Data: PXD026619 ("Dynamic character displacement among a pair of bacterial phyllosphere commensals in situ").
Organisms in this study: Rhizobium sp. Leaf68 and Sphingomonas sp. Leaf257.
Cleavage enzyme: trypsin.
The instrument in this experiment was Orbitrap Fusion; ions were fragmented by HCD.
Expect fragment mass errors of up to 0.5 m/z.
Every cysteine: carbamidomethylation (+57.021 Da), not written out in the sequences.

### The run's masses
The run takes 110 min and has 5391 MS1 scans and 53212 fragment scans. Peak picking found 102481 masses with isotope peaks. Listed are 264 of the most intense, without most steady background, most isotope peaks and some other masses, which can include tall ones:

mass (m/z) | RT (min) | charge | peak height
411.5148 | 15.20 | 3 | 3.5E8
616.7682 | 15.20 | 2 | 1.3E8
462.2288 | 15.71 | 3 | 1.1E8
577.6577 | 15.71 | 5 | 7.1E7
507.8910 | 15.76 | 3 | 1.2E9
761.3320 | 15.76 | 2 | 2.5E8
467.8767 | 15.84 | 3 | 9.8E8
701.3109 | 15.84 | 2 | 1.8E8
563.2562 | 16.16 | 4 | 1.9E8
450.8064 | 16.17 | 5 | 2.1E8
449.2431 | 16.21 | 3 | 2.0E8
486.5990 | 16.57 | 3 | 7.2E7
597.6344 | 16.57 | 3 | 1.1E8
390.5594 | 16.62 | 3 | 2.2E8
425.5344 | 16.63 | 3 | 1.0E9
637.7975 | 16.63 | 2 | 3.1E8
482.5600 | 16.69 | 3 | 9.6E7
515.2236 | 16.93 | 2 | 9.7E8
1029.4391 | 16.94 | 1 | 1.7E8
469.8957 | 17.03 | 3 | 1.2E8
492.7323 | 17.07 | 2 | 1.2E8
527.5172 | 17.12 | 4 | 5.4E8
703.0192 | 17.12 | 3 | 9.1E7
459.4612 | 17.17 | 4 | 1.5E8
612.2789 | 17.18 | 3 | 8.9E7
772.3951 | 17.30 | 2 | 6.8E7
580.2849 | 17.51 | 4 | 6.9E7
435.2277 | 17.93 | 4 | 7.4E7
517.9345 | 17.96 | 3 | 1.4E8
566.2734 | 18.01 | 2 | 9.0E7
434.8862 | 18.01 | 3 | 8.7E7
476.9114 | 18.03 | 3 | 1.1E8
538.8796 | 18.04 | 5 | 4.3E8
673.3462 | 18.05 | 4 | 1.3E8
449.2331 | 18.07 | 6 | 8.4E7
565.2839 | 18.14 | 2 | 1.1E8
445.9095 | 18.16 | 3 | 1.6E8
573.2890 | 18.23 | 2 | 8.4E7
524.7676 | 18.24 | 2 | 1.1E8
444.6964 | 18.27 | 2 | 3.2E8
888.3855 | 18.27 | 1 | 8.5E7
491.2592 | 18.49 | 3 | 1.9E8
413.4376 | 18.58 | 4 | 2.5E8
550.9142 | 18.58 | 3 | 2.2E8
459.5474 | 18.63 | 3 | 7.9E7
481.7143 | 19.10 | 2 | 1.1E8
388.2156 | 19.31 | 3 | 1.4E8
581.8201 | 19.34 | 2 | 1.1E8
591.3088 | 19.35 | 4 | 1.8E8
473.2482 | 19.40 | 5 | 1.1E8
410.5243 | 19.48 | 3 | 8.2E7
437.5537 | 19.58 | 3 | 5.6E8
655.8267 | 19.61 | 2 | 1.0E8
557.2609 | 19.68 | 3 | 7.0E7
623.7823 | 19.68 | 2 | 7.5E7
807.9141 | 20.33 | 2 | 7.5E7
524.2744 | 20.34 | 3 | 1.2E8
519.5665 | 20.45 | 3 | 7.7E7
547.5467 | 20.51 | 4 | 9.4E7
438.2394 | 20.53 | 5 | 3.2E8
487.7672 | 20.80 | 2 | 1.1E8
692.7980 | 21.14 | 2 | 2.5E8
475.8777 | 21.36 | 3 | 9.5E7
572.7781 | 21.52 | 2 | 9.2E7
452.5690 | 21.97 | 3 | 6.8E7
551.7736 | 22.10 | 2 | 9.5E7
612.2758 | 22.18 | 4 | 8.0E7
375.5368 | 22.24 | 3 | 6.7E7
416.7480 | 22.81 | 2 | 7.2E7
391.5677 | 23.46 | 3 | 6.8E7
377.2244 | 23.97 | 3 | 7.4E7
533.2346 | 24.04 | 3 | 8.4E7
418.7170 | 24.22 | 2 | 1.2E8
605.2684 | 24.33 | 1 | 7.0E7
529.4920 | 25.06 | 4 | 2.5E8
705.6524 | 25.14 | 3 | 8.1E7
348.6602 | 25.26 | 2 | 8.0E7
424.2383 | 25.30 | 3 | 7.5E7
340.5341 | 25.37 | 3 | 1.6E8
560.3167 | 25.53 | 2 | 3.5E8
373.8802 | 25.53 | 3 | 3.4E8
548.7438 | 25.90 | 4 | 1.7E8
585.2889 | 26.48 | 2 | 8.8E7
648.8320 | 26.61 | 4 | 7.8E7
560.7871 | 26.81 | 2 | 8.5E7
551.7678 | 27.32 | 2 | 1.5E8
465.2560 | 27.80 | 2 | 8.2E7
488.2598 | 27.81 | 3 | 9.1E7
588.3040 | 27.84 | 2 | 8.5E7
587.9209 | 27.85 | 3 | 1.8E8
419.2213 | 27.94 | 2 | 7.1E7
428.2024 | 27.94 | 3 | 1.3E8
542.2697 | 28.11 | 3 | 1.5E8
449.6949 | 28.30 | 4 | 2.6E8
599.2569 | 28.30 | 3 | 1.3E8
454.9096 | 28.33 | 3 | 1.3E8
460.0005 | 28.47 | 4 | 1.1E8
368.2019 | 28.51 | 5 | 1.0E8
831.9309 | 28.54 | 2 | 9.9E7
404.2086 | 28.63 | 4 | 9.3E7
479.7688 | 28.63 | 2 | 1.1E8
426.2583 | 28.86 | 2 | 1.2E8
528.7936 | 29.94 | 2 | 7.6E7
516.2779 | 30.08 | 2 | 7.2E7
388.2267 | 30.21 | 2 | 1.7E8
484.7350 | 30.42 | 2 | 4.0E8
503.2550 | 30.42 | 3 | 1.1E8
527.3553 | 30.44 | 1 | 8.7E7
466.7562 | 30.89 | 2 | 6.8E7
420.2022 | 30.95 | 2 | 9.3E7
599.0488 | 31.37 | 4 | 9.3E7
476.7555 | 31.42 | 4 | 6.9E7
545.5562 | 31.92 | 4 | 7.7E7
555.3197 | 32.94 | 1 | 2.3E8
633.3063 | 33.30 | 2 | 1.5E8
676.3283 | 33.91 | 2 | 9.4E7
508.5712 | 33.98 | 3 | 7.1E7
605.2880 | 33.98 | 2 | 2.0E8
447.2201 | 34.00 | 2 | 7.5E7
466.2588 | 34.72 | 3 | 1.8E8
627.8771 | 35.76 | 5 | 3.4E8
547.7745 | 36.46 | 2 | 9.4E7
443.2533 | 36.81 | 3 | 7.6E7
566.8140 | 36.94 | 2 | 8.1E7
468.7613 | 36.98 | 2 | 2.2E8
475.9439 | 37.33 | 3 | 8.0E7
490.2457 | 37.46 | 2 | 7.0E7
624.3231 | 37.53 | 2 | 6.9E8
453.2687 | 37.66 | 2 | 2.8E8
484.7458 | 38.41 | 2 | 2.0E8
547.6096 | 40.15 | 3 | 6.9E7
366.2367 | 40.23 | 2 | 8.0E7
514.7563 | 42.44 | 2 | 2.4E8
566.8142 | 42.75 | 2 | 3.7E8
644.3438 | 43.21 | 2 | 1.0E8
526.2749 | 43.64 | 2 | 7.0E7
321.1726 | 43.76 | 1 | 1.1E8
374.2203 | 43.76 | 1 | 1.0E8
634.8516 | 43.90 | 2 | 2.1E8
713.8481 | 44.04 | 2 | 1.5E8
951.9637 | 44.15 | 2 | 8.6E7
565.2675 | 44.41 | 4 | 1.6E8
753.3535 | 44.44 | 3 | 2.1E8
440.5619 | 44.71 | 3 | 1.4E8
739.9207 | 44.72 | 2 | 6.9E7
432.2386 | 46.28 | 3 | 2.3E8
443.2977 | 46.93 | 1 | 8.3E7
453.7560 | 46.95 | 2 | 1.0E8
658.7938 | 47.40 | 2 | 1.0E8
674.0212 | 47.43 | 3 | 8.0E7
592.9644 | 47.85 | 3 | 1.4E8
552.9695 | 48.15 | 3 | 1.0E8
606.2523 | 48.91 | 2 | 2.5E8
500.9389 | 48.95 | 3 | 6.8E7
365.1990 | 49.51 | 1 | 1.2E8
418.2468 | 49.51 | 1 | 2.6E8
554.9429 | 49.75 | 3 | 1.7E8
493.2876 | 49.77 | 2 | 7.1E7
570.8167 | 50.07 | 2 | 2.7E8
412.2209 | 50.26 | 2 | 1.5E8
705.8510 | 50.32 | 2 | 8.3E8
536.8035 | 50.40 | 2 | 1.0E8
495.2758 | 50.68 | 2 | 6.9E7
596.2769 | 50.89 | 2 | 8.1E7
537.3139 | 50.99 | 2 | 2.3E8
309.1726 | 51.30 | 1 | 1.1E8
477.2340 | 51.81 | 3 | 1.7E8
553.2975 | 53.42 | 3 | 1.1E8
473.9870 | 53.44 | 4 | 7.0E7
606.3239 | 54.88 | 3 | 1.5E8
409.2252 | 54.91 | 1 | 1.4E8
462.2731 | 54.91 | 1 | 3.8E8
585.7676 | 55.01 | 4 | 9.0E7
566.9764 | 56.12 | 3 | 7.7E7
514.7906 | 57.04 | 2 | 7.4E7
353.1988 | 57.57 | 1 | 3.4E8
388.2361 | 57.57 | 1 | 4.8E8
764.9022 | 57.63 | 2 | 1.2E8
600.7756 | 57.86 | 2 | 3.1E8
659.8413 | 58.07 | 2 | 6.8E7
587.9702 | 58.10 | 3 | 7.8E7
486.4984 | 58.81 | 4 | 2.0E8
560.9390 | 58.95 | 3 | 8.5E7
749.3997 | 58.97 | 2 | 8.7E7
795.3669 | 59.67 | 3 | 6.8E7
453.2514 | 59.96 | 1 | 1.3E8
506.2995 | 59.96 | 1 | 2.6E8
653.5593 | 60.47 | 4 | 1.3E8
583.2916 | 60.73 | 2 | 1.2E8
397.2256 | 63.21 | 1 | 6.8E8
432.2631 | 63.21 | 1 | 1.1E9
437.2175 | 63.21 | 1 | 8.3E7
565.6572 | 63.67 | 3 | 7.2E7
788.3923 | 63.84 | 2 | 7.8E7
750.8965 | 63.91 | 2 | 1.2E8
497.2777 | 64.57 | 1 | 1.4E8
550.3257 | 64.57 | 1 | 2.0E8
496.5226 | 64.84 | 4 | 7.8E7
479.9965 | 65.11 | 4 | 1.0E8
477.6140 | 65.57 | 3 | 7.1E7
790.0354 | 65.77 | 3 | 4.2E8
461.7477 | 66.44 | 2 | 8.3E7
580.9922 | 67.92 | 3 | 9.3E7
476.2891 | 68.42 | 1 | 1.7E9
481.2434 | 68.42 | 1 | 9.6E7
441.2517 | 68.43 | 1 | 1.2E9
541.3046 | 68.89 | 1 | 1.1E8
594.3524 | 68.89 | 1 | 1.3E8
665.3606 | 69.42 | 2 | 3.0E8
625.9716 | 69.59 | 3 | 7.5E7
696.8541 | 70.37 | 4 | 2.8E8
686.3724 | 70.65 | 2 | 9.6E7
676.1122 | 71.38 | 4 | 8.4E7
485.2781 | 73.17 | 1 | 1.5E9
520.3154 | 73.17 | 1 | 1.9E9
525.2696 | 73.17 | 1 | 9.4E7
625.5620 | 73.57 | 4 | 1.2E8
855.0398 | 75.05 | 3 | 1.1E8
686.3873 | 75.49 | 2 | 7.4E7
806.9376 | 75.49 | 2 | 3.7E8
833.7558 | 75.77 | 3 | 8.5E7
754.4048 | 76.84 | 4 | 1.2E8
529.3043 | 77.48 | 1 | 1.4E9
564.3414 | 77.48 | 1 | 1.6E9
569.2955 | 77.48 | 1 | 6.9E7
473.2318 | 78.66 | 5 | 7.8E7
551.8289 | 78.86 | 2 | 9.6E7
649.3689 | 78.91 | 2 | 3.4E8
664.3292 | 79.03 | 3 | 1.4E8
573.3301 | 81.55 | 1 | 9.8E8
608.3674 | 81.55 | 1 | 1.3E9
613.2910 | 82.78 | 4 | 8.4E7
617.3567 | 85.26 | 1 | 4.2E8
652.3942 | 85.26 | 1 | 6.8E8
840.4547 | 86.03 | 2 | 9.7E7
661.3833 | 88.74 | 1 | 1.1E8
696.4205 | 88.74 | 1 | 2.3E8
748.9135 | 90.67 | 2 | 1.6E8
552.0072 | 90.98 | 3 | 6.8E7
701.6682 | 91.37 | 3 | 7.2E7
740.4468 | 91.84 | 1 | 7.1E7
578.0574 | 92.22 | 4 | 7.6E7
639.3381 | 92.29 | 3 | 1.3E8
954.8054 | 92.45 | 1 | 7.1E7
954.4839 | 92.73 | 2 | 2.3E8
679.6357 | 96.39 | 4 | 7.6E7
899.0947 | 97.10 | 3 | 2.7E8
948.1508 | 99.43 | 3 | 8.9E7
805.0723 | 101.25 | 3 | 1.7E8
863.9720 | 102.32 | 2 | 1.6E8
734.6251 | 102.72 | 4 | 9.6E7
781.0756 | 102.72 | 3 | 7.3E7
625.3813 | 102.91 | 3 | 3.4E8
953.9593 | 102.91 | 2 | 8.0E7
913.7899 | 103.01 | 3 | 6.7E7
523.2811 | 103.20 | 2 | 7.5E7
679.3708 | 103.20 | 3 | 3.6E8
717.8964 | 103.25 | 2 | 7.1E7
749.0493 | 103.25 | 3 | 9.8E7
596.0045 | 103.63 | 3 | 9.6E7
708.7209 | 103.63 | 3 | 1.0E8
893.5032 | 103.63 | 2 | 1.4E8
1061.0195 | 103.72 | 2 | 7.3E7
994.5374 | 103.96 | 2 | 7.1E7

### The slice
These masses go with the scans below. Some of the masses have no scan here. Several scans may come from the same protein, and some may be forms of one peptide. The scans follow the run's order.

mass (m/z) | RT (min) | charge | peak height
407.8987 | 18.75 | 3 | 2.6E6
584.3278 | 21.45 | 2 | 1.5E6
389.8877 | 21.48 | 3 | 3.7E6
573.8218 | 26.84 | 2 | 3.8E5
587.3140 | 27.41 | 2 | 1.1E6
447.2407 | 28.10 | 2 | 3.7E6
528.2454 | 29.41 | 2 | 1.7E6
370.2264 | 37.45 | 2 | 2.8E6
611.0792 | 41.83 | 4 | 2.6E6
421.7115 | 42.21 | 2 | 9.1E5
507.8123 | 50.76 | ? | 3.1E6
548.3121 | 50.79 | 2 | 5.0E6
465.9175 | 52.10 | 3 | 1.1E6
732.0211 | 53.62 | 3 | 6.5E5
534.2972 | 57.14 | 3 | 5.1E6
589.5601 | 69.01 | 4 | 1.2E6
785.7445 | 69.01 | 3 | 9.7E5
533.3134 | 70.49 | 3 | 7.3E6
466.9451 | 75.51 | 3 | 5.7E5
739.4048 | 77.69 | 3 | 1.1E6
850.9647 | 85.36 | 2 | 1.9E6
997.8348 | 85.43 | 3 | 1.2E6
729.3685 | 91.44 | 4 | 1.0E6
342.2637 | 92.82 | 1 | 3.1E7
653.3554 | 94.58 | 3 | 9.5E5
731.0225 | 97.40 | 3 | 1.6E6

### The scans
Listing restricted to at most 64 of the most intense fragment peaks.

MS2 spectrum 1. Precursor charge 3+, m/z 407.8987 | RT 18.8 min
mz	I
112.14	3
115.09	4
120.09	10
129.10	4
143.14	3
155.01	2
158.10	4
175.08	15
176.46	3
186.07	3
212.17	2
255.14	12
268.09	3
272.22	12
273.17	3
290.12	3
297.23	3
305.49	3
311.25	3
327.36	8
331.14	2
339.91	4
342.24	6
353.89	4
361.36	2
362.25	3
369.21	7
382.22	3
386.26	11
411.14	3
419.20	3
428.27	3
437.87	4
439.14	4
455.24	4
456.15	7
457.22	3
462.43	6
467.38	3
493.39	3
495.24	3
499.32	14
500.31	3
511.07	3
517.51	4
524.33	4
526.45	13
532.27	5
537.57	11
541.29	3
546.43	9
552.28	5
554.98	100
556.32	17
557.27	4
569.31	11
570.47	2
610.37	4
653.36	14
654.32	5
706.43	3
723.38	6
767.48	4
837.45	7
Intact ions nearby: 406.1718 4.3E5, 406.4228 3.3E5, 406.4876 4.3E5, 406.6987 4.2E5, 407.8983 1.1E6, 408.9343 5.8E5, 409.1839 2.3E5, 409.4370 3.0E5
Suggested sequence: IGQRNPGLNPR
How sure: 0.99
Peak identities:
143.14 → a2
158.10 → y1-NH3
175.08 → y1
255.14 → y2-NH3
272.22 → y2
362.25 → b7²⁺
369.21 → y3-NH3
386.26 → y3
455.24 → b4
499.32 → y4
500.31 → y4 isotope
524.33 → b10²⁺
526.45 → y9²⁺
554.98 → y10²⁺
556.32 → y5
557.27 → y5 isotope
569.31 → b5
570.47 → b5 isotope
653.36 → y6
654.32 → y6 isotope
723.38 → b7
767.48 → y7

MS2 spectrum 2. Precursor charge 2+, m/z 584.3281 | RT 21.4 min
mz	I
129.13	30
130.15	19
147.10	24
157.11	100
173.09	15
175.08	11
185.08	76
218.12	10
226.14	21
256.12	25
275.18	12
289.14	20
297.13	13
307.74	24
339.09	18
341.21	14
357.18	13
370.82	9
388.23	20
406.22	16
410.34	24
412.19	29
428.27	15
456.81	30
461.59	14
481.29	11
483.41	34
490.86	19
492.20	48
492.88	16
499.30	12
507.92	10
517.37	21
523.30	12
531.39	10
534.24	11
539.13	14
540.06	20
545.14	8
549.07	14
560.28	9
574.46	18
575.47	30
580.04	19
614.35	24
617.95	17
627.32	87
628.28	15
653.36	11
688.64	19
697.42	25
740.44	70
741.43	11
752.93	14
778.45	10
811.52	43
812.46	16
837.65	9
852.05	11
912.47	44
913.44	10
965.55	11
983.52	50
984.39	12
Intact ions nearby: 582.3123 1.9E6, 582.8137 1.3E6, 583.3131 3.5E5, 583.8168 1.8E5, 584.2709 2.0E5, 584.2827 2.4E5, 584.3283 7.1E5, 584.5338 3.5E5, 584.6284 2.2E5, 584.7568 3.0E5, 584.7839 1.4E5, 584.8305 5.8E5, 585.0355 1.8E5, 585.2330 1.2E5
Suggested sequence: AIATAISQHGAK
How sure: 0.99
Peak identities:
129.13 → y1-H2O
147.10 → y1
157.11 → a2
185.08 → b2
218.12 → y2
256.12 → b3
275.18 → y3
339.09 → b4-H2O
357.18 → b4
370.82 → y7²⁺
406.22 → y8²⁺
412.19 → y4
428.27 → b5
456.81 → y9²⁺
483.41 → y10-H2O²⁺
492.20 → y10²⁺
523.30 → b6-H2O or y5-NH3
575.47 → precursor-H2O²⁺
627.32 → y6
740.44 → y7
741.43 → y7 isotope
811.52 → y8
812.46 → y8 isotope
912.47 → y9
913.44 → y9 isotope
965.55 → y10-H2O
983.52 → y10
984.39 → y10 isotope

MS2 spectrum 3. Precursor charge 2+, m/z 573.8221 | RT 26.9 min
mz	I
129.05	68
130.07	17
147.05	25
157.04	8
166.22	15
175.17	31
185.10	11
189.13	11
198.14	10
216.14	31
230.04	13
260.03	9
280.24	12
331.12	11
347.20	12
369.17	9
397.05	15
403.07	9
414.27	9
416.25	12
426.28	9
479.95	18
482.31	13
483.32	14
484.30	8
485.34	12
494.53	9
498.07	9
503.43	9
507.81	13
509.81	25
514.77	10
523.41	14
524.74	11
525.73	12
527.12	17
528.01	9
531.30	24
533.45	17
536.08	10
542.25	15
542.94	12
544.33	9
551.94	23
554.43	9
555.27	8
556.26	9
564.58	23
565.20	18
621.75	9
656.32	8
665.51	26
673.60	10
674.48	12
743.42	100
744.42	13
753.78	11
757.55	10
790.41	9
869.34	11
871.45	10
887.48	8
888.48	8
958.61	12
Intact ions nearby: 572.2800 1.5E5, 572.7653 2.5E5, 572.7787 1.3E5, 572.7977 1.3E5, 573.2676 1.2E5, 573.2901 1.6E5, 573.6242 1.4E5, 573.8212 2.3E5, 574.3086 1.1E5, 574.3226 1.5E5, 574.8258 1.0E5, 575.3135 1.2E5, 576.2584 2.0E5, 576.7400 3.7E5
Suggested sequence: TSSKPDLASIK
How sure: 0.99
Peak identities:
129.05 → y1-H2O
147.05 → y1
189.13 → b2
260.03 → y2
347.20 → y3
479.95 → y9²⁺
523.41 → y10²⁺
531.30 → y5
743.42 → y7
744.42 → y7 isotope
869.34 → b9-H2O
871.45 → y8
887.48 → b9
958.61 → y9

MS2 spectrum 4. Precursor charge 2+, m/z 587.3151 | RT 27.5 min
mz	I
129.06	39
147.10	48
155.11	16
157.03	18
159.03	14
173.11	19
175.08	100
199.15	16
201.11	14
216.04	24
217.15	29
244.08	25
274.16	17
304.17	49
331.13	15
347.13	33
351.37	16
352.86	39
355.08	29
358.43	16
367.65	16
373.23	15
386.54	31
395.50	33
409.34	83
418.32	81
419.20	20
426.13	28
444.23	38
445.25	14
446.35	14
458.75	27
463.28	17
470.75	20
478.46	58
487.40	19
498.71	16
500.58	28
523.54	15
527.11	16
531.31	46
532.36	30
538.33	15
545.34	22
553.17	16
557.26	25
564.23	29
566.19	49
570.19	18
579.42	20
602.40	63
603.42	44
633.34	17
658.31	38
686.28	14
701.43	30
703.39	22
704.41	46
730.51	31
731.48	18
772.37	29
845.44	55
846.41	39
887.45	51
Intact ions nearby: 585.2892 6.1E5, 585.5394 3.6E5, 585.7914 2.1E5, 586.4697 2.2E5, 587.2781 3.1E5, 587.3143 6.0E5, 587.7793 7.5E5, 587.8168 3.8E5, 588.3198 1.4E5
Suggested sequence: LSQDQALATAR
How sure: 0.99
Peak identities:
157.03 → y1-H2O
173.11 → a2
175.08 → y1
201.11 → b2
347.13 → y3
418.32 → y4
419.20 → y4 isotope
426.13 → b4-H2O
444.23 → b4
445.25 → b4 isotope
487.40 → y9²⁺
531.31 → y5
602.40 → y6
730.51 → y7
731.48 → y7 isotope
845.44 → y8

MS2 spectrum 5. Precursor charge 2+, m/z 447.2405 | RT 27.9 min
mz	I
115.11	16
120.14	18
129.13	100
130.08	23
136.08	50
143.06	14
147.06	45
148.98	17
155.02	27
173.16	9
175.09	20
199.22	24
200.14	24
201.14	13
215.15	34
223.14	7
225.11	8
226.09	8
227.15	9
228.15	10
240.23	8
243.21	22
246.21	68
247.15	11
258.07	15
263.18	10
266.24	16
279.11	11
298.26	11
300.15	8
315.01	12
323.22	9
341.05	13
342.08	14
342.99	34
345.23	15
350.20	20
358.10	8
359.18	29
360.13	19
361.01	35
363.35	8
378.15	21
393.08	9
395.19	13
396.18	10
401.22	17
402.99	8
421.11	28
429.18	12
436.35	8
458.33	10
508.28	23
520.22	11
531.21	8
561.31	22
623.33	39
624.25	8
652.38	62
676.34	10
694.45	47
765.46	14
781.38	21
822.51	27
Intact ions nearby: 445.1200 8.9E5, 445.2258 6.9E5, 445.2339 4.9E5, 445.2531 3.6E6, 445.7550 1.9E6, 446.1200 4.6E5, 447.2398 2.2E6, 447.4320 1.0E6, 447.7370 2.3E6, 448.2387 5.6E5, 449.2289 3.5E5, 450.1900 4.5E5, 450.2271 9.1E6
Suggested sequence: AGAADYVVK
How sure: 0.99
Peak identities:
129.13 → b2
136.08 → imm(Y)
147.06 → y1
200.14 → b3
246.21 → y2
345.23 → y3
358.10 → a5
402.99 → y8-H2O²⁺
508.28 → y4
531.21 → b6-H2O
623.33 → y5
624.25 → y5 isotope
694.45 → y6
765.46 → y7
822.51 → y8

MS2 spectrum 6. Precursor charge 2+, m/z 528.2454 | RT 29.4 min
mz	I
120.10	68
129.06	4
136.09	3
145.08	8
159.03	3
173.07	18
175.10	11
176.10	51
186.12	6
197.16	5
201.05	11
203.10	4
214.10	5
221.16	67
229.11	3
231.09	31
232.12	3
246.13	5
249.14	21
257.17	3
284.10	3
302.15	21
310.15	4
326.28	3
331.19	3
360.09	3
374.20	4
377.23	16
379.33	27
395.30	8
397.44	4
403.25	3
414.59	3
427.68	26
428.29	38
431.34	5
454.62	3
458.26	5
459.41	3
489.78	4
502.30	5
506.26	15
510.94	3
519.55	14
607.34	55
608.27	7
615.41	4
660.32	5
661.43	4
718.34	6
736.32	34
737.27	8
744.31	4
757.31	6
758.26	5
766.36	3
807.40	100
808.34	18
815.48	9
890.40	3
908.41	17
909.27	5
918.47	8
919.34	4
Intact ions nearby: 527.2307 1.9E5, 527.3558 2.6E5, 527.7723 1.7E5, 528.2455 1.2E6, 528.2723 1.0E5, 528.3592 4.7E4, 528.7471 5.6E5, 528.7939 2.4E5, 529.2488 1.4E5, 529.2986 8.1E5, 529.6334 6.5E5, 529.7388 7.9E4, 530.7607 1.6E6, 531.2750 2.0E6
Suggested sequence: FTAETEMAR
How sure: 0.99
Peak identities:
175.10 → y1
221.16 → a2
229.11 → y2-NH3
231.09 → b2-H2O
246.13 → y2
249.14 → b2
302.15 → b3-H2O
377.23 → y3
506.26 → y4
519.55 → precursor-H2O²⁺
607.34 → y5
608.27 → y5 isotope
718.34 → y6-H2O
736.32 → y6
737.27 → y6 isotope
807.40 → y7
808.34 → y7 isotope
890.40 → y8-H2O
908.41 → y8
909.27 → y8 isotope

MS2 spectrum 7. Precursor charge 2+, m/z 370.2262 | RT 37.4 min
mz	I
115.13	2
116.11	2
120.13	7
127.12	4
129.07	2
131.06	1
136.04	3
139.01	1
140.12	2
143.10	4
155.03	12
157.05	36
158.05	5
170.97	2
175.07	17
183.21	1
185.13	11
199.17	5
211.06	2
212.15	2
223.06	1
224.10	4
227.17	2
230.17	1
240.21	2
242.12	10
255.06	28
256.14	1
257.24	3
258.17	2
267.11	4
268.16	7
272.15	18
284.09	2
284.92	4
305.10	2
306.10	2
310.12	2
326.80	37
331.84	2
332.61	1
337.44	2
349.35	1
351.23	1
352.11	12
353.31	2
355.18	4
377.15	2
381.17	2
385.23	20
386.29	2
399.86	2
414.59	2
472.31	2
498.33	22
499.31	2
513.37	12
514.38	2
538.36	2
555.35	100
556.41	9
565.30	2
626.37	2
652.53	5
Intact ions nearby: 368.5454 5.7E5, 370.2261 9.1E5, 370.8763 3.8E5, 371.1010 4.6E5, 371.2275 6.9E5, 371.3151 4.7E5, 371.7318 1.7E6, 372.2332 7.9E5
Suggested sequence: SPGLLPR
How sure: 0.98
Peak identities:
157.05 → a2
175.07 → y1
185.13 → b2
224.10 → b3-H2O
242.12 → b3
255.06 → y2-NH3
272.15 → y2
326.80 → y6²⁺
355.18 → b4
385.23 → y3
386.29 → y3 isotope
498.33 → y4
499.31 → y4 isotope
538.36 → y5-NH3
555.35 → y5
556.41 → y5 isotope
652.53 → y6

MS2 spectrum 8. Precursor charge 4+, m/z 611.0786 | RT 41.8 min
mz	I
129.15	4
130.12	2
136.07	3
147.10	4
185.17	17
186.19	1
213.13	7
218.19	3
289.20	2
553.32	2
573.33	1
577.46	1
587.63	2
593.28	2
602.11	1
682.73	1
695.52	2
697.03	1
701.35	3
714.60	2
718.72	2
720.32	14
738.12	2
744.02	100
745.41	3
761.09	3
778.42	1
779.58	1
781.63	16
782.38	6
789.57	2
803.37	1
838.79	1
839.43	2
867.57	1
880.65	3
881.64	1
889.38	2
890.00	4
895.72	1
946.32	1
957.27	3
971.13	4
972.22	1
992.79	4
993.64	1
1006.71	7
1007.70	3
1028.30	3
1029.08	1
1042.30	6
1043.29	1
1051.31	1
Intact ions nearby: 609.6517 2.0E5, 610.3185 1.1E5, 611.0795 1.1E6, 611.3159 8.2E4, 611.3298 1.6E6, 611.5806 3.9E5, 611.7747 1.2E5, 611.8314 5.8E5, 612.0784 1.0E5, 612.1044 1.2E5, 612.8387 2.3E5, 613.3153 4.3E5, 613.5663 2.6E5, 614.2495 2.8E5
Suggested sequence: EKLGKPAVVGHSMGGLVGM[Oxidation]M[Oxidation]LAAR
How sure: 0.35
Also possible: EKLGKPAVVGHSM[Oxidation]GGLVGMM[Oxidation]LAAR - 0.05; something else - 0.60
The doubt is over which residue is modified.
Peak identities for the first candidate:
781.63 → b16²⁺
880.65 → y8
881.64 → y8 isotope
1006.71 → b20²⁺

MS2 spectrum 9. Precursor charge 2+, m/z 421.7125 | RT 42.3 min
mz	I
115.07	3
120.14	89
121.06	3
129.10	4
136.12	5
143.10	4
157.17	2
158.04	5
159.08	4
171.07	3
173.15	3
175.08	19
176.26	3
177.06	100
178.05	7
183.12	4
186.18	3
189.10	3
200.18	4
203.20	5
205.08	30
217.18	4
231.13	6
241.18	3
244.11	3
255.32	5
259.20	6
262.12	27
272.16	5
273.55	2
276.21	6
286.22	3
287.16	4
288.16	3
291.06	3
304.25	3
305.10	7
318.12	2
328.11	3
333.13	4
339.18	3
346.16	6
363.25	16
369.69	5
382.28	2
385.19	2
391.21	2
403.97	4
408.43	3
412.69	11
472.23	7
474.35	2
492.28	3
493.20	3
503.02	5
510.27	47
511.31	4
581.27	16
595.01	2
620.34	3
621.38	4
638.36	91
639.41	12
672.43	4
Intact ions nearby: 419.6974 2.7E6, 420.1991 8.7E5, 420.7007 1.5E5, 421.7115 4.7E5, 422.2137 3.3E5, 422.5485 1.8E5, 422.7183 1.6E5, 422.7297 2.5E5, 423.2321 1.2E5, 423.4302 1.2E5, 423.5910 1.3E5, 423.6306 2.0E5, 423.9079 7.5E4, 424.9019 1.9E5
Suggested sequence: GFGAFSTR
How sure: 0.99
Peak identities:
120.14 → imm(F)
175.08 → y1
177.06 → a2
205.08 → b2
244.11 → b3-H2O
262.12 → b3
276.21 → y2
333.13 → b4
346.16 → y3-NH3
363.25 → y3
412.69 → precursor-H2O²⁺
492.28 → y4-H2O
493.20 → y4-NH3
510.27 → y4
511.31 → y4 isotope
581.27 → y5
620.34 → y6-H2O
638.36 → y6
639.41 → y6 isotope

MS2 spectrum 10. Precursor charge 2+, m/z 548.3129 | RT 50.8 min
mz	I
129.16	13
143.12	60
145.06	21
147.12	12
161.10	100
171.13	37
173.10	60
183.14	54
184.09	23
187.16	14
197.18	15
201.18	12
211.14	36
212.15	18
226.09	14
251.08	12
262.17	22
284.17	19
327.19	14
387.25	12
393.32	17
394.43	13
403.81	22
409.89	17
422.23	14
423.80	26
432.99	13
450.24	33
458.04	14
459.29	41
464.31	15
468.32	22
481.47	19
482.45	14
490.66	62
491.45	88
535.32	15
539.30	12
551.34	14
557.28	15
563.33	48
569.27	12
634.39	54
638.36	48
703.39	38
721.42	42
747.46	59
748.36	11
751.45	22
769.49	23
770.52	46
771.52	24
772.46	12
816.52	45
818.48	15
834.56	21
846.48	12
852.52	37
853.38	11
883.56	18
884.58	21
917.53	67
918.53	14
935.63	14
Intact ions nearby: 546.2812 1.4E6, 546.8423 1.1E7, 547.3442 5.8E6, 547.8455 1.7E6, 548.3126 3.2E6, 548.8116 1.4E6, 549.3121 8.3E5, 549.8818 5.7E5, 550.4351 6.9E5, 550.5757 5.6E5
Suggested sequence: AVAAHLASLTAA
How sure: 0.99
Peak identities:
143.12 → a2 or y2-H2O
161.10 → y2
171.13 → b2
262.17 → y3
422.23 → a5
450.24 → b5
535.32 → a6
539.30 → precursor-H2O²⁺
563.33 → b6
634.39 → b7
703.39 → b8-H2O
721.42 → b8
816.52 → b9-H2O
834.56 → b9
917.53 → b10-H2O
918.53 → b10-H2O isotope
935.63 → b10

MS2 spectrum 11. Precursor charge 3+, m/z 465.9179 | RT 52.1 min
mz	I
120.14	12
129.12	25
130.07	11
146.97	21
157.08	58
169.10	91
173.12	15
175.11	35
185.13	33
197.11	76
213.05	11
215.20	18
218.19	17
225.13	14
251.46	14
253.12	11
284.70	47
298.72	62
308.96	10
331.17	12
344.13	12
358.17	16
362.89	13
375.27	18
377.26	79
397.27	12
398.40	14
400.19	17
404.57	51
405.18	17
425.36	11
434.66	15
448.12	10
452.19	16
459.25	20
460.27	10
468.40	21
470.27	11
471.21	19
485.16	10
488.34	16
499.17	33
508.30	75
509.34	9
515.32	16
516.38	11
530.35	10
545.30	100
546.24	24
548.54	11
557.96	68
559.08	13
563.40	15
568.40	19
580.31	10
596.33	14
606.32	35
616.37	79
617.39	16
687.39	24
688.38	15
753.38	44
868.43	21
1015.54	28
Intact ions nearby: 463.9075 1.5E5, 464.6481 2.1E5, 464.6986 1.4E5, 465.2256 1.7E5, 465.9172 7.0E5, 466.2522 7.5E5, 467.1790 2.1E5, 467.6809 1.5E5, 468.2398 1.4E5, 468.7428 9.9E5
Suggested sequence: LAPVFDHAGIAER
How sure: 0.99
Peak identities:
120.14 → imm(F)
157.08 → a2 or y1-H2O
175.11 → y1
185.13 → b2
308.96 → y6²⁺
358.17 → y3-NH3
375.27 → y3
377.26 → y7²⁺
404.57 → y11³⁺
434.66 → y8²⁺
470.27 → y4-H2O
471.21 → y4-NH3
488.34 → y4
508.30 → y9²⁺
545.30 → y5
546.24 → y5 isotope
557.96 → y10²⁺
606.32 → y11²⁺
616.37 → y6
617.39 → y6 isotope
753.38 → y7
868.43 → y8
1015.54 → y9

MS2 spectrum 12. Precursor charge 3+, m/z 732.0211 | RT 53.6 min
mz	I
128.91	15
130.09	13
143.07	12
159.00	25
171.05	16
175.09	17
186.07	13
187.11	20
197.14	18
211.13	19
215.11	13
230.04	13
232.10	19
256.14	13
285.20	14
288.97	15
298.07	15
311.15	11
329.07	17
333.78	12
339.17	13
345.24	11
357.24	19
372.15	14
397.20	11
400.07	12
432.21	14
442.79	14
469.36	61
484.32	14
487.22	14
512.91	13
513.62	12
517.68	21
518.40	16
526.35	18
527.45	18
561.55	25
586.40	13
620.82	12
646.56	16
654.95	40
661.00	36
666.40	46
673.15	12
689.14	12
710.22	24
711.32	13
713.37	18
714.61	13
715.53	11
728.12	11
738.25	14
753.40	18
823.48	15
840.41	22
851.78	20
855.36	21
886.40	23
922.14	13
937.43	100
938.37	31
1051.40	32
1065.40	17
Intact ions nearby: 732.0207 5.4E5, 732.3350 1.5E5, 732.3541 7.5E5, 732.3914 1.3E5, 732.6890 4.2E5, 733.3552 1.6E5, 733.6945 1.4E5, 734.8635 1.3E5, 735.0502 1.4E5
Suggested sequence: AALTQGCAIWANPSSPHAEGR
How sure: 0.99
Peak identities:
143.07 → b2
159.00 → imm(W)
175.09 → y1
215.11 → y2-NH3
232.10 → y2
256.14 → b3
285.20 → y5²⁺
333.78 → y6²⁺
339.17 → b4-H2O
357.24 → b4
432.21 → y4
469.36 → y9²⁺
526.35 → y10²⁺
654.95 → y12²⁺
666.40 → y6
753.40 → y7
840.41 → y8
855.36 → y16²⁺
886.40 → b9
937.43 → y9
938.37 → y9 isotope
1051.40 → y10

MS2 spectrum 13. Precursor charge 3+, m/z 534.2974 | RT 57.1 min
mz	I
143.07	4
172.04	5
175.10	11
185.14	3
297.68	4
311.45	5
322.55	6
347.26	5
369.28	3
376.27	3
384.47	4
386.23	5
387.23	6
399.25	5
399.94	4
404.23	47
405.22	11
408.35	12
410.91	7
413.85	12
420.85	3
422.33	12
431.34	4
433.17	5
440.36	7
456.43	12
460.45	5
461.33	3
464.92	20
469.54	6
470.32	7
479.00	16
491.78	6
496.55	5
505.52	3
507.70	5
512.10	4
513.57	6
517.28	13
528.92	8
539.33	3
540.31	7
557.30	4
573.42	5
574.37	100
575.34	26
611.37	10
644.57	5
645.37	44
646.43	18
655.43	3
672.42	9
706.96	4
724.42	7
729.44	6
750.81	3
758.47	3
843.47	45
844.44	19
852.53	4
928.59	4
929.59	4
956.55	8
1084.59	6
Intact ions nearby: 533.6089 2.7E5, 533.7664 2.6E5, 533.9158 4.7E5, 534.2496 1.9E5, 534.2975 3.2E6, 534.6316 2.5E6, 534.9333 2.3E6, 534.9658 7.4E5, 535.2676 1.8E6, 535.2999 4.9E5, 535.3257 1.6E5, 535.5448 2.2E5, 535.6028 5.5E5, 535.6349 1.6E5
Suggested sequence: TSDRLVGNLAGLGTAR
How sure: 0.99
Peak identities:
175.10 → y1
347.26 → y3
386.23 → y4-H2O
387.23 → y4-NH3
404.23 → y4
405.22 → y4 isotope
422.33 → b8²⁺
456.43 → y10-H2O²⁺
479.00 → b9²⁺
517.28 → y5
557.30 → y6-NH3
573.42 → b5
574.37 → y6
575.34 → y6 isotope
645.37 → y7
646.43 → y7 isotope
655.43 → b6-NH3
672.42 → b6
706.96 → y14²⁺
729.44 → b7
758.47 → y8
843.47 → b8
844.44 → b8 isotope
929.59 → y10
956.55 → b9
1084.59 → b11

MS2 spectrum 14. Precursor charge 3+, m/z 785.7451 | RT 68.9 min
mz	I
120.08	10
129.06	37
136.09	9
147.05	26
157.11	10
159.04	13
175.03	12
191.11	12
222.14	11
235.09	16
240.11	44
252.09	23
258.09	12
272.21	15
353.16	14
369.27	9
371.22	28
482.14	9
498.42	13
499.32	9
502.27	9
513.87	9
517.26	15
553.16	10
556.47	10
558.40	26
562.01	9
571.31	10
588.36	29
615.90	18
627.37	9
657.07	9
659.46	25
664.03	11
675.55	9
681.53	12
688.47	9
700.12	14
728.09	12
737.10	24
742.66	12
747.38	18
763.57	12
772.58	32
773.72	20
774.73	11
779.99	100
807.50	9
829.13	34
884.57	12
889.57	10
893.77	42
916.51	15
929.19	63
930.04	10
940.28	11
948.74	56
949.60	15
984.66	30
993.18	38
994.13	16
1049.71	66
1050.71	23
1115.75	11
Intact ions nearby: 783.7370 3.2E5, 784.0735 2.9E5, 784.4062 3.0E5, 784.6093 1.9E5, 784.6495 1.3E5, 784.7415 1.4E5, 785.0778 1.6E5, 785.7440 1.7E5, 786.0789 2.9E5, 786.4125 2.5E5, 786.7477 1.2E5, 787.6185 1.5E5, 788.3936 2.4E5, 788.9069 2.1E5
Suggested sequence: EKLQAELAELDAQEKAAEAAAR
How sure: 0.99
Peak identities:
157.11 → y1-H2O
175.03 → y1
240.11 → b2-H2O
258.09 → b2
353.16 → b3-H2O
371.22 → b3
517.26 → y5
553.16 → y16³⁺ or b5-NH3
558.40 → y11²⁺
571.31 → y6-NH3
588.36 → y6
615.90 → y12²⁺
659.46 → y7
728.09 → y14-H2O²⁺ or b21³⁺
737.10 → y14²⁺
772.58 → y15²⁺
779.99 → precursor-H2O³⁺
829.13 → y16²⁺
884.57 → b16²⁺ or y17-H2O²⁺
893.77 → y17²⁺
916.51 → y9
929.19 → y18²⁺
984.66 → b18²⁺
993.18 → y19²⁺
1049.71 → y20²⁺
1115.75 → y11

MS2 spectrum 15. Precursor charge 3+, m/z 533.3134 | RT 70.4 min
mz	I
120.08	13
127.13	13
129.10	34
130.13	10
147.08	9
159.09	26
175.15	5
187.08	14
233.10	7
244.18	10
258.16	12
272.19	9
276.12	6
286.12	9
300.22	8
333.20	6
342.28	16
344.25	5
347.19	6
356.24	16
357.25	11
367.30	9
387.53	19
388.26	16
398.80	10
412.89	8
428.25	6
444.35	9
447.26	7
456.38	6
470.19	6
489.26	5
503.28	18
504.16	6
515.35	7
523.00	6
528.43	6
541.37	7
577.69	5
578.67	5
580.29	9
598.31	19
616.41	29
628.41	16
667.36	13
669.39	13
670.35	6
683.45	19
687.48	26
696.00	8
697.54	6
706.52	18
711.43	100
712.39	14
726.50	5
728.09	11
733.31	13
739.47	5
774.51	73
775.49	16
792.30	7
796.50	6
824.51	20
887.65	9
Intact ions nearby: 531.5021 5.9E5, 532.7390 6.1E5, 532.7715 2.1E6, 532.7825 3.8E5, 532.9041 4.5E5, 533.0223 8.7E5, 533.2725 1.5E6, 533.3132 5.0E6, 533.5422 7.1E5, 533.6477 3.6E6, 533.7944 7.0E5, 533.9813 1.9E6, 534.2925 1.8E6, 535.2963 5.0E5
Suggested sequence: DAGRPTLISALDKIK
How sure: 0.99
Peak identities:
129.10 → y1-H2O
147.08 → y1
159.09 → a2
187.08 → b2
244.18 → b3
344.25 → y6²⁺
347.19 → b7-H2O²⁺
356.24 → b7²⁺
388.26 → y3
412.89 → b8²⁺
444.35 → y8²⁺
456.38 → b9²⁺
503.28 → y4
504.16 → y4 isotope
580.29 → b6-H2O
598.31 → b6
616.41 → y5
687.48 → y6
697.54 → y13-H2O²⁺
706.52 → y13²⁺
711.43 → b7
712.39 → b7 isotope
726.50 → b14²⁺
774.51 → y7
775.49 → y7 isotope
824.51 → b8
887.65 → y8

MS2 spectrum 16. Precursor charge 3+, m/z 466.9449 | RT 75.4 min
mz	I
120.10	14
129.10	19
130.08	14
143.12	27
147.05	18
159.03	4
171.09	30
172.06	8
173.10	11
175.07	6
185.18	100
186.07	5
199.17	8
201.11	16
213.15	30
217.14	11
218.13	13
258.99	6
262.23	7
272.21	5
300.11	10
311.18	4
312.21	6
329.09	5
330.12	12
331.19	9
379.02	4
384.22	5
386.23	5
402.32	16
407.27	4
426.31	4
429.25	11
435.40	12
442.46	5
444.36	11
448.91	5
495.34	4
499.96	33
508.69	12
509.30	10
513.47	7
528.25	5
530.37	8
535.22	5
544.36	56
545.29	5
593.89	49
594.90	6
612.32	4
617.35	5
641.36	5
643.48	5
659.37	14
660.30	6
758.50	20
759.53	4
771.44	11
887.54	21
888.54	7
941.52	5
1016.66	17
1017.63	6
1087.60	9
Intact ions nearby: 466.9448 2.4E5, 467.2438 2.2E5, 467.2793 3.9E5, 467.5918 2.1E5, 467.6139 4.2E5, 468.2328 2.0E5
Suggested sequence: LVVAEEVEKALAK
How sure: 0.99
Peak identities:
129.10 → y1-H2O
147.05 → y1
185.18 → a2
201.11 → y2-NH3
213.15 → b2
218.13 → y2
312.21 → b3
330.12 → y6²⁺
331.19 → y3
384.22 → y4-H2O
402.32 → y4
426.31 → b8-H2O²⁺
429.25 → y12³⁺
435.40 → b8²⁺ or y8-H2O²⁺
444.36 → y8²⁺
508.69 → y9²⁺
530.37 → y5
544.36 → y10²⁺
593.89 → y11²⁺
641.36 → b6
643.48 → y12²⁺
659.37 → y6
660.30 → y6 isotope
758.50 → y7
759.53 → y7 isotope
887.54 → y8
888.54 → y8 isotope
1016.66 → y9
1017.63 → y9 isotope
1087.60 → y10

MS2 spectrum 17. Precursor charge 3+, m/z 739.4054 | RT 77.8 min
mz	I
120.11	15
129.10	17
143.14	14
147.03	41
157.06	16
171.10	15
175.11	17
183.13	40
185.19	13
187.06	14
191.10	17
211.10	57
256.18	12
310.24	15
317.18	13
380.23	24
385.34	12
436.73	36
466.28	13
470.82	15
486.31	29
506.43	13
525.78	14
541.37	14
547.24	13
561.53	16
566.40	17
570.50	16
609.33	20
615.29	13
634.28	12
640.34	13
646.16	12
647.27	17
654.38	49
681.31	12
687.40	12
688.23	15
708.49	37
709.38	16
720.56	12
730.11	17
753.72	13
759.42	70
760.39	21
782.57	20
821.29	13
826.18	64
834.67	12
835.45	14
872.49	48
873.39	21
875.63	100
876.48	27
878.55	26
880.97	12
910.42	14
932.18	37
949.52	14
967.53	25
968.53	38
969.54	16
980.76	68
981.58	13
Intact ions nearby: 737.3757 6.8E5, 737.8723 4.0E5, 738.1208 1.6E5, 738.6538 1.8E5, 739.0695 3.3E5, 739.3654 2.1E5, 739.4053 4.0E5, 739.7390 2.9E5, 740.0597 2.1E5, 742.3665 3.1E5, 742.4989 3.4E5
Suggested sequence: VGVPIVSGKEGGDAAGIVYEAVK selected as M+1
How sure: 0.99
Peak identities:
129.10 → a2 or y1-H2O
147.03 → y1
157.06 → b2
256.18 → b3
317.18 → y3
466.28 → b5
609.33 → y5
634.28 → b14²⁺ or b7-H2O
654.38 → y20³⁺
708.49 → y6
782.57 → y16²⁺
826.18 → y17²⁺
875.63 → y18²⁺
878.55 → y8
932.18 → y19²⁺
949.52 → y9
980.76 → y20²⁺

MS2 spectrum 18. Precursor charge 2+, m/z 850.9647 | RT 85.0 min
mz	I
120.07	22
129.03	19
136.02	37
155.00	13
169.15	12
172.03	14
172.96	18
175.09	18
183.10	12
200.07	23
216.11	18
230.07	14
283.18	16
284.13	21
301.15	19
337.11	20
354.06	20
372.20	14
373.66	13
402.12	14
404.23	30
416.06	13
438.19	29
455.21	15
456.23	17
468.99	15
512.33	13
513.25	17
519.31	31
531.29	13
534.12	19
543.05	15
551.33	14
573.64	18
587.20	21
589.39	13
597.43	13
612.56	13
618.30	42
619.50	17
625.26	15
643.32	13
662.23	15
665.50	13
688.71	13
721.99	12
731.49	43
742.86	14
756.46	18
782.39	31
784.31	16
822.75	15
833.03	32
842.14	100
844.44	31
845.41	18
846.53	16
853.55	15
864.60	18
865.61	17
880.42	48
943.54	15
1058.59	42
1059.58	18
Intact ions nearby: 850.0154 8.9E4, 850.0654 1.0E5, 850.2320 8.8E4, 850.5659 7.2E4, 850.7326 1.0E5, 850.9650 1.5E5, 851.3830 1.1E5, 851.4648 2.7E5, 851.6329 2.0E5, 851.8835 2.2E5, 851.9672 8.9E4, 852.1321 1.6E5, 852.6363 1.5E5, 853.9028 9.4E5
Suggested sequence: QATATGIDVLIVDTAGR
How sure: 0.99
Peak identities:
172.03 → a2
175.09 → y1
183.10 → b2-NH3
200.07 → b2
283.18 → b3-H2O
284.13 → b3-NH3
301.15 → b3
372.20 → b4
404.23 → y4
455.21 → b5-H2O
456.23 → b5-NH3
512.33 → b6-H2O
513.25 → b6-NH3
519.31 → y5
618.30 → y6
625.26 → b7-H2O
643.32 → b7
665.50 → y13²⁺
731.49 → y7
842.14 → precursor-H2O²⁺
844.44 → y8
845.41 → y8 isotope
943.54 → y9
1058.59 → y10
1059.58 → y10 isotope

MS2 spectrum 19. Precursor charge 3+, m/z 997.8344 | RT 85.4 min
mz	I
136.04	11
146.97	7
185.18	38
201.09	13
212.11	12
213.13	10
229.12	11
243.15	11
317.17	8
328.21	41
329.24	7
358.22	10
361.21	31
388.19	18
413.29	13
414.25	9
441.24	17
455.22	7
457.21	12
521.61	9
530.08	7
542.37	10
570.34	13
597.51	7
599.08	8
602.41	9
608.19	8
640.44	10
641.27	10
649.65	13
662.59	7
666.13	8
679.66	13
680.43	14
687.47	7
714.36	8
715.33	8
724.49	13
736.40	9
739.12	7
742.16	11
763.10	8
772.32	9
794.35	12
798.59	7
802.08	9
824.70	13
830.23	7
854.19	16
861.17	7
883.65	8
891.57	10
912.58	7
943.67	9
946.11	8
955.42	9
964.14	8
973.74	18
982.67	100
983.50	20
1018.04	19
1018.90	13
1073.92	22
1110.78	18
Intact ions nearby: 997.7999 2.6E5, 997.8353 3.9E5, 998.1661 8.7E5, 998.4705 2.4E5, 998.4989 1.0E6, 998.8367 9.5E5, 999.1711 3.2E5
Suggested sequence: VIDLETTGQAPPTHGVCEIGWQDVALGK
How sure: 0.90
Peak identities:
185.18 → a2
317.17 → y3
328.21 → b3
388.19 → y4
413.29 → a4
441.24 → b4
542.37 → a5
570.34 → b5
602.41 → y6
772.32 → b7
982.67 → y18²⁺
1018.04 → y19²⁺
1110.78 → y21²⁺

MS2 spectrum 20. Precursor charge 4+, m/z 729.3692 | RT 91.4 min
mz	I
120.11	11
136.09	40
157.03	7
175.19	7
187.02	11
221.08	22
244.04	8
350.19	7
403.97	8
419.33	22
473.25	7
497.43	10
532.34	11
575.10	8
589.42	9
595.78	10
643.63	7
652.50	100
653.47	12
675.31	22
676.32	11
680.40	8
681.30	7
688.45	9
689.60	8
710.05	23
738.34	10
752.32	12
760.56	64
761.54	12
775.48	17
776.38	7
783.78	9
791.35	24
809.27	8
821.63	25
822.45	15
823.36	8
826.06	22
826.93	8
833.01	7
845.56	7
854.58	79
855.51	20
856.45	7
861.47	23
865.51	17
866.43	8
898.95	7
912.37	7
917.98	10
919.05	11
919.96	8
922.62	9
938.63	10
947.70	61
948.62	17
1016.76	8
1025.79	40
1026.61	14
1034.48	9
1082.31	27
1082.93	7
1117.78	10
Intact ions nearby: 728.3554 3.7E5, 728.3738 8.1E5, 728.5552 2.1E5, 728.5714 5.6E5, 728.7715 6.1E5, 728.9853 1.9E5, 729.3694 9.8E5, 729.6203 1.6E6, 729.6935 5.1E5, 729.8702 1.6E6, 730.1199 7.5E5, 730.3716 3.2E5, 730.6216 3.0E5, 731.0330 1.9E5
Suggested sequence: YGLPIHAIGVGEGMTDLRPFDANEVSR
How sure: 0.99
Peak identities:
120.11 → imm(F)
136.09 → imm(Y)
157.03 → y1-H2O
175.19 → y1
221.08 → b2
244.04 → y2-H2O
473.25 → y4-NH3
652.50 → y11²⁺
675.31 → y6
676.32 → y6 isotope
710.05 → y12²⁺
752.32 → b7
760.56 → y13²⁺
791.35 → y22³⁺
809.27 → b23³⁺
826.06 → y14²⁺
845.56 → y15-H2O²⁺
854.58 → y15²⁺
861.47 → y24³⁺
865.51 → b8
866.43 → b8 isotope
898.95 → y25³⁺
917.98 → y26³⁺
919.05 → y16²⁺
922.62 → b9
938.63 → y17-H2O²⁺
947.70 → y17²⁺
1025.79 → y19²⁺
1034.48 → y9
1082.31 → y20²⁺
1117.78 → y21²⁺

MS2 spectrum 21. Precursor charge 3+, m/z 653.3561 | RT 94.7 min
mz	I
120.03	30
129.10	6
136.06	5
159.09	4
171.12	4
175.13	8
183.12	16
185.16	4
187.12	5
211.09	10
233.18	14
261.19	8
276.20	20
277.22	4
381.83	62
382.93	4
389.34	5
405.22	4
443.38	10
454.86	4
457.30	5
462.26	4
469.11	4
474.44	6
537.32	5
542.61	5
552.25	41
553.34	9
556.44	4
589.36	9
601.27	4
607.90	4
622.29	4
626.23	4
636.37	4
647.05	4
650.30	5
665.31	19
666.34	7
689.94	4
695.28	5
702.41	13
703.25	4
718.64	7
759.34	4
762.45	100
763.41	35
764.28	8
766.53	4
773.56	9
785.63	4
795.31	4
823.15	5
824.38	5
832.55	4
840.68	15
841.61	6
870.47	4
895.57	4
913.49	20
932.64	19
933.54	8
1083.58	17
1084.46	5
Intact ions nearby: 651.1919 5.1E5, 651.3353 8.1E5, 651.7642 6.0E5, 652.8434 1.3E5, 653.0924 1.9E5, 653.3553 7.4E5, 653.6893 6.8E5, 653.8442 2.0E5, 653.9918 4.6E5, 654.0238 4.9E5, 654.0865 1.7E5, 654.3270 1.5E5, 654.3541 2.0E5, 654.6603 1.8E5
Suggested sequence: FLQGSHSGVIGLPLFETR
How sure: 0.99
Peak identities:
120.03 → imm(F)
175.13 → y1
233.18 → a2
261.19 → b2
276.20 → y2
381.83 → y6²⁺
389.34 → b3
405.22 → y3
457.30 → b9²⁺
552.25 → y4
553.34 → y4 isotope
665.31 → y5
666.34 → y5 isotope
762.45 → y6
763.41 → y6 isotope
785.63 → y15²⁺
840.68 → y16-H2O²⁺
913.49 → b9
932.64 → y8
933.54 → y8 isotope
1083.58 → b11
1084.46 → b11 isotope

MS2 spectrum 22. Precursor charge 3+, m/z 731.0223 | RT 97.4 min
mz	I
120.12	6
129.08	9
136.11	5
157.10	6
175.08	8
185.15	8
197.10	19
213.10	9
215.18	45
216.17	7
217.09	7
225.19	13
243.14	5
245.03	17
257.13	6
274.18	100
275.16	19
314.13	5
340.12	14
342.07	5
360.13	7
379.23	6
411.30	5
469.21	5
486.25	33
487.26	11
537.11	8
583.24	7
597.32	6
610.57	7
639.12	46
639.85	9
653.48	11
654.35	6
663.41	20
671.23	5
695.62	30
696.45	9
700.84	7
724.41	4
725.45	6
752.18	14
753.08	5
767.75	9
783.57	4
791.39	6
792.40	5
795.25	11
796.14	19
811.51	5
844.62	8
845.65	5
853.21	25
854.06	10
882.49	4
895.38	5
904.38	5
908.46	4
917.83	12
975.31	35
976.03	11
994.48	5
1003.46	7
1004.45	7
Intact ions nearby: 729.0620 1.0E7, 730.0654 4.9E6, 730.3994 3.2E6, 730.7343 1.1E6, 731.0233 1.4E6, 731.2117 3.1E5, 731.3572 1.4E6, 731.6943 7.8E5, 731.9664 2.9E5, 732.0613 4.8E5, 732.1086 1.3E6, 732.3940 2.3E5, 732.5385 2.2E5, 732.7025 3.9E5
Suggested sequence: EIDEDSLIGFLSDRDPDVR
How sure: 0.99
Peak identities:
120.12 → imm(F)
157.10 → y1-H2O
175.08 → y1
215.18 → a2
225.19 → b2-H2O
243.14 → b2
257.13 → y2-NH3
274.18 → y2
340.12 → b3-H2O
379.23 → y6²⁺
486.25 → y4
583.24 → y5-H2O
610.57 → y10²⁺
639.12 → y11²⁺
671.23 → b6-H2O
695.62 → y12²⁺
752.18 → y13²⁺
796.14 → b14²⁺
853.21 → y15²⁺ or b15²⁺
917.83 → y16²⁺
975.31 → y17²⁺

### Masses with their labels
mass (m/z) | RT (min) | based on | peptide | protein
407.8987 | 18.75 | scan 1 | IGQRNPGLNPR | Integration host factor subunit beta (A0A7Y7QTC3)
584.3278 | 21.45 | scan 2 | AIATAISQHGAK | Uncharacterized protein (A0A7Y7QYL0)
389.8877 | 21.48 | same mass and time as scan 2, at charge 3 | AIATAISQHGAK | Uncharacterized protein (A0A7Y7QYL0)
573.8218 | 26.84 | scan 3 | TSSKPDLASIK | Uncharacterized protein (A0A7Y7QYL0)
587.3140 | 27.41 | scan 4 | LSQDQALATAR | Type III polyketide synthase (A0A7Y7QVQ2)
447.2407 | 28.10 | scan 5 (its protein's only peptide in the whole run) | AGAADYVVK | histidine kinase (A0A7Y7QXY5) (rests on one peptide)
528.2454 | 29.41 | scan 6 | FTAETEMAR | 3'-5' exonuclease (A0A7Y7US74)
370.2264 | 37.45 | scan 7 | SPGLLPR | 3'-5' exonuclease (A0A7Y7US74)
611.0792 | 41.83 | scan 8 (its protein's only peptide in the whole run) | EKLGKPAVVGHSMGGLVGM[Oxidation]M[Oxidation]LAAR (only a guess) | Pimeloyl-ACP methyl ester carboxylesterase (A0A7W7K503), if the peptide is right (rests on one peptide)
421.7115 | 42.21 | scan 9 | GFGAFSTR | Integration host factor subunit beta (A0A7Y7QTC3)
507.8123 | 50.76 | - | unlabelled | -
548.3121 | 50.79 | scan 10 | AVAAHLASLTAA | Uncharacterized protein (A0A7Y7QYL0)
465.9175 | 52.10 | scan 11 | LAPVFDHAGIAER | Type III polyketide synthase (A0A7Y7QVQ2)
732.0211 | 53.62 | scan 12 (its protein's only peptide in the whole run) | AALTQGCAIWANPSSPHAEGR | Cysteine desulfurase (A0ABU5LRF6) (rests on one peptide)
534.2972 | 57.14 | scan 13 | TSDRLVGNLAGLGTAR | ftsY
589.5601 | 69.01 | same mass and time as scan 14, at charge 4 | EKLQAELAELDAQEKAAEAAAR | Uncharacterized protein (A0A7Y7QYL0)
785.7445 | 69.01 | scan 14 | EKLQAELAELDAQEKAAEAAAR | Uncharacterized protein (A0A7Y7QYL0)
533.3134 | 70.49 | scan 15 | DAGRPTLISALDKIK | Uncharacterized protein (A0A7Y7QYL0)
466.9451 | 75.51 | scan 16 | LVVAEEVEKALAK | ftsY
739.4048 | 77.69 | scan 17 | VGVPIVSGKEGGDAAGIVYEAVK selected as M+1 | ftsY
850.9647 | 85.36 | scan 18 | QATATGIDVLIVDTAGR | ftsY
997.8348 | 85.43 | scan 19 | VIDLETTGQAPPTHGVCEIGWQDVALGK | 3'-5' exonuclease (A0A7Y7US74)
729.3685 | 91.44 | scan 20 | YGLPIHAIGVGEGMTDLRPFDANEVSR | ftsY
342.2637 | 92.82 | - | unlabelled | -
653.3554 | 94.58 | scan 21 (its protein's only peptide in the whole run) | FLQGSHSGVIGLPLFETR | maf (rests on one peptide)
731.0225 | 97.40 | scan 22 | EIDEDSLIGFLSDRDPDVR | 3'-5' exonuclease (A0A7Y7US74)

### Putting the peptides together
- Scans 1 and 9: 2 peptides of Integration host factor subunit beta (HKX05_18815, A0A7Y7QTC3, Sphingomonas sanguinis). These scans cover residues 10-20 and 47-54 of its 95 residues.
- Scans 2, 3, 10, 14 and 15: 5 peptides of Uncharacterized protein (HKX05_05235, A0A7Y7QYL0, Sphingomonas sanguinis). These scans cover residues 4-14, 18-54 and 65-88 of its 88 residues.
- Scans 4 and 11: 2 peptides of Type III polyketide synthase (HKX05_13735, A0A7Y7QVQ2, Sphingomonas sanguinis). These scans cover residues 19-29 and 42-54 of its 350 residues.
- Scans 6, 7, 19 and 22: 4 peptides of 3'-5' exonuclease (HKX05_00390, A0A7Y7US74, Sphingomonas sanguinis). These scans cover residues 11-38, 190-196 and 209-236 of its 253 residues.
- Scans 13, 16, 17, 18 and 20: 5 peptides of Signal recognition particle receptor FtsY (ftsY, A0A147I0V5, Sphingomonas sanguinis). These scans cover residues 18-33, 79-91, 158-197 and 275-301 of its 311 residues.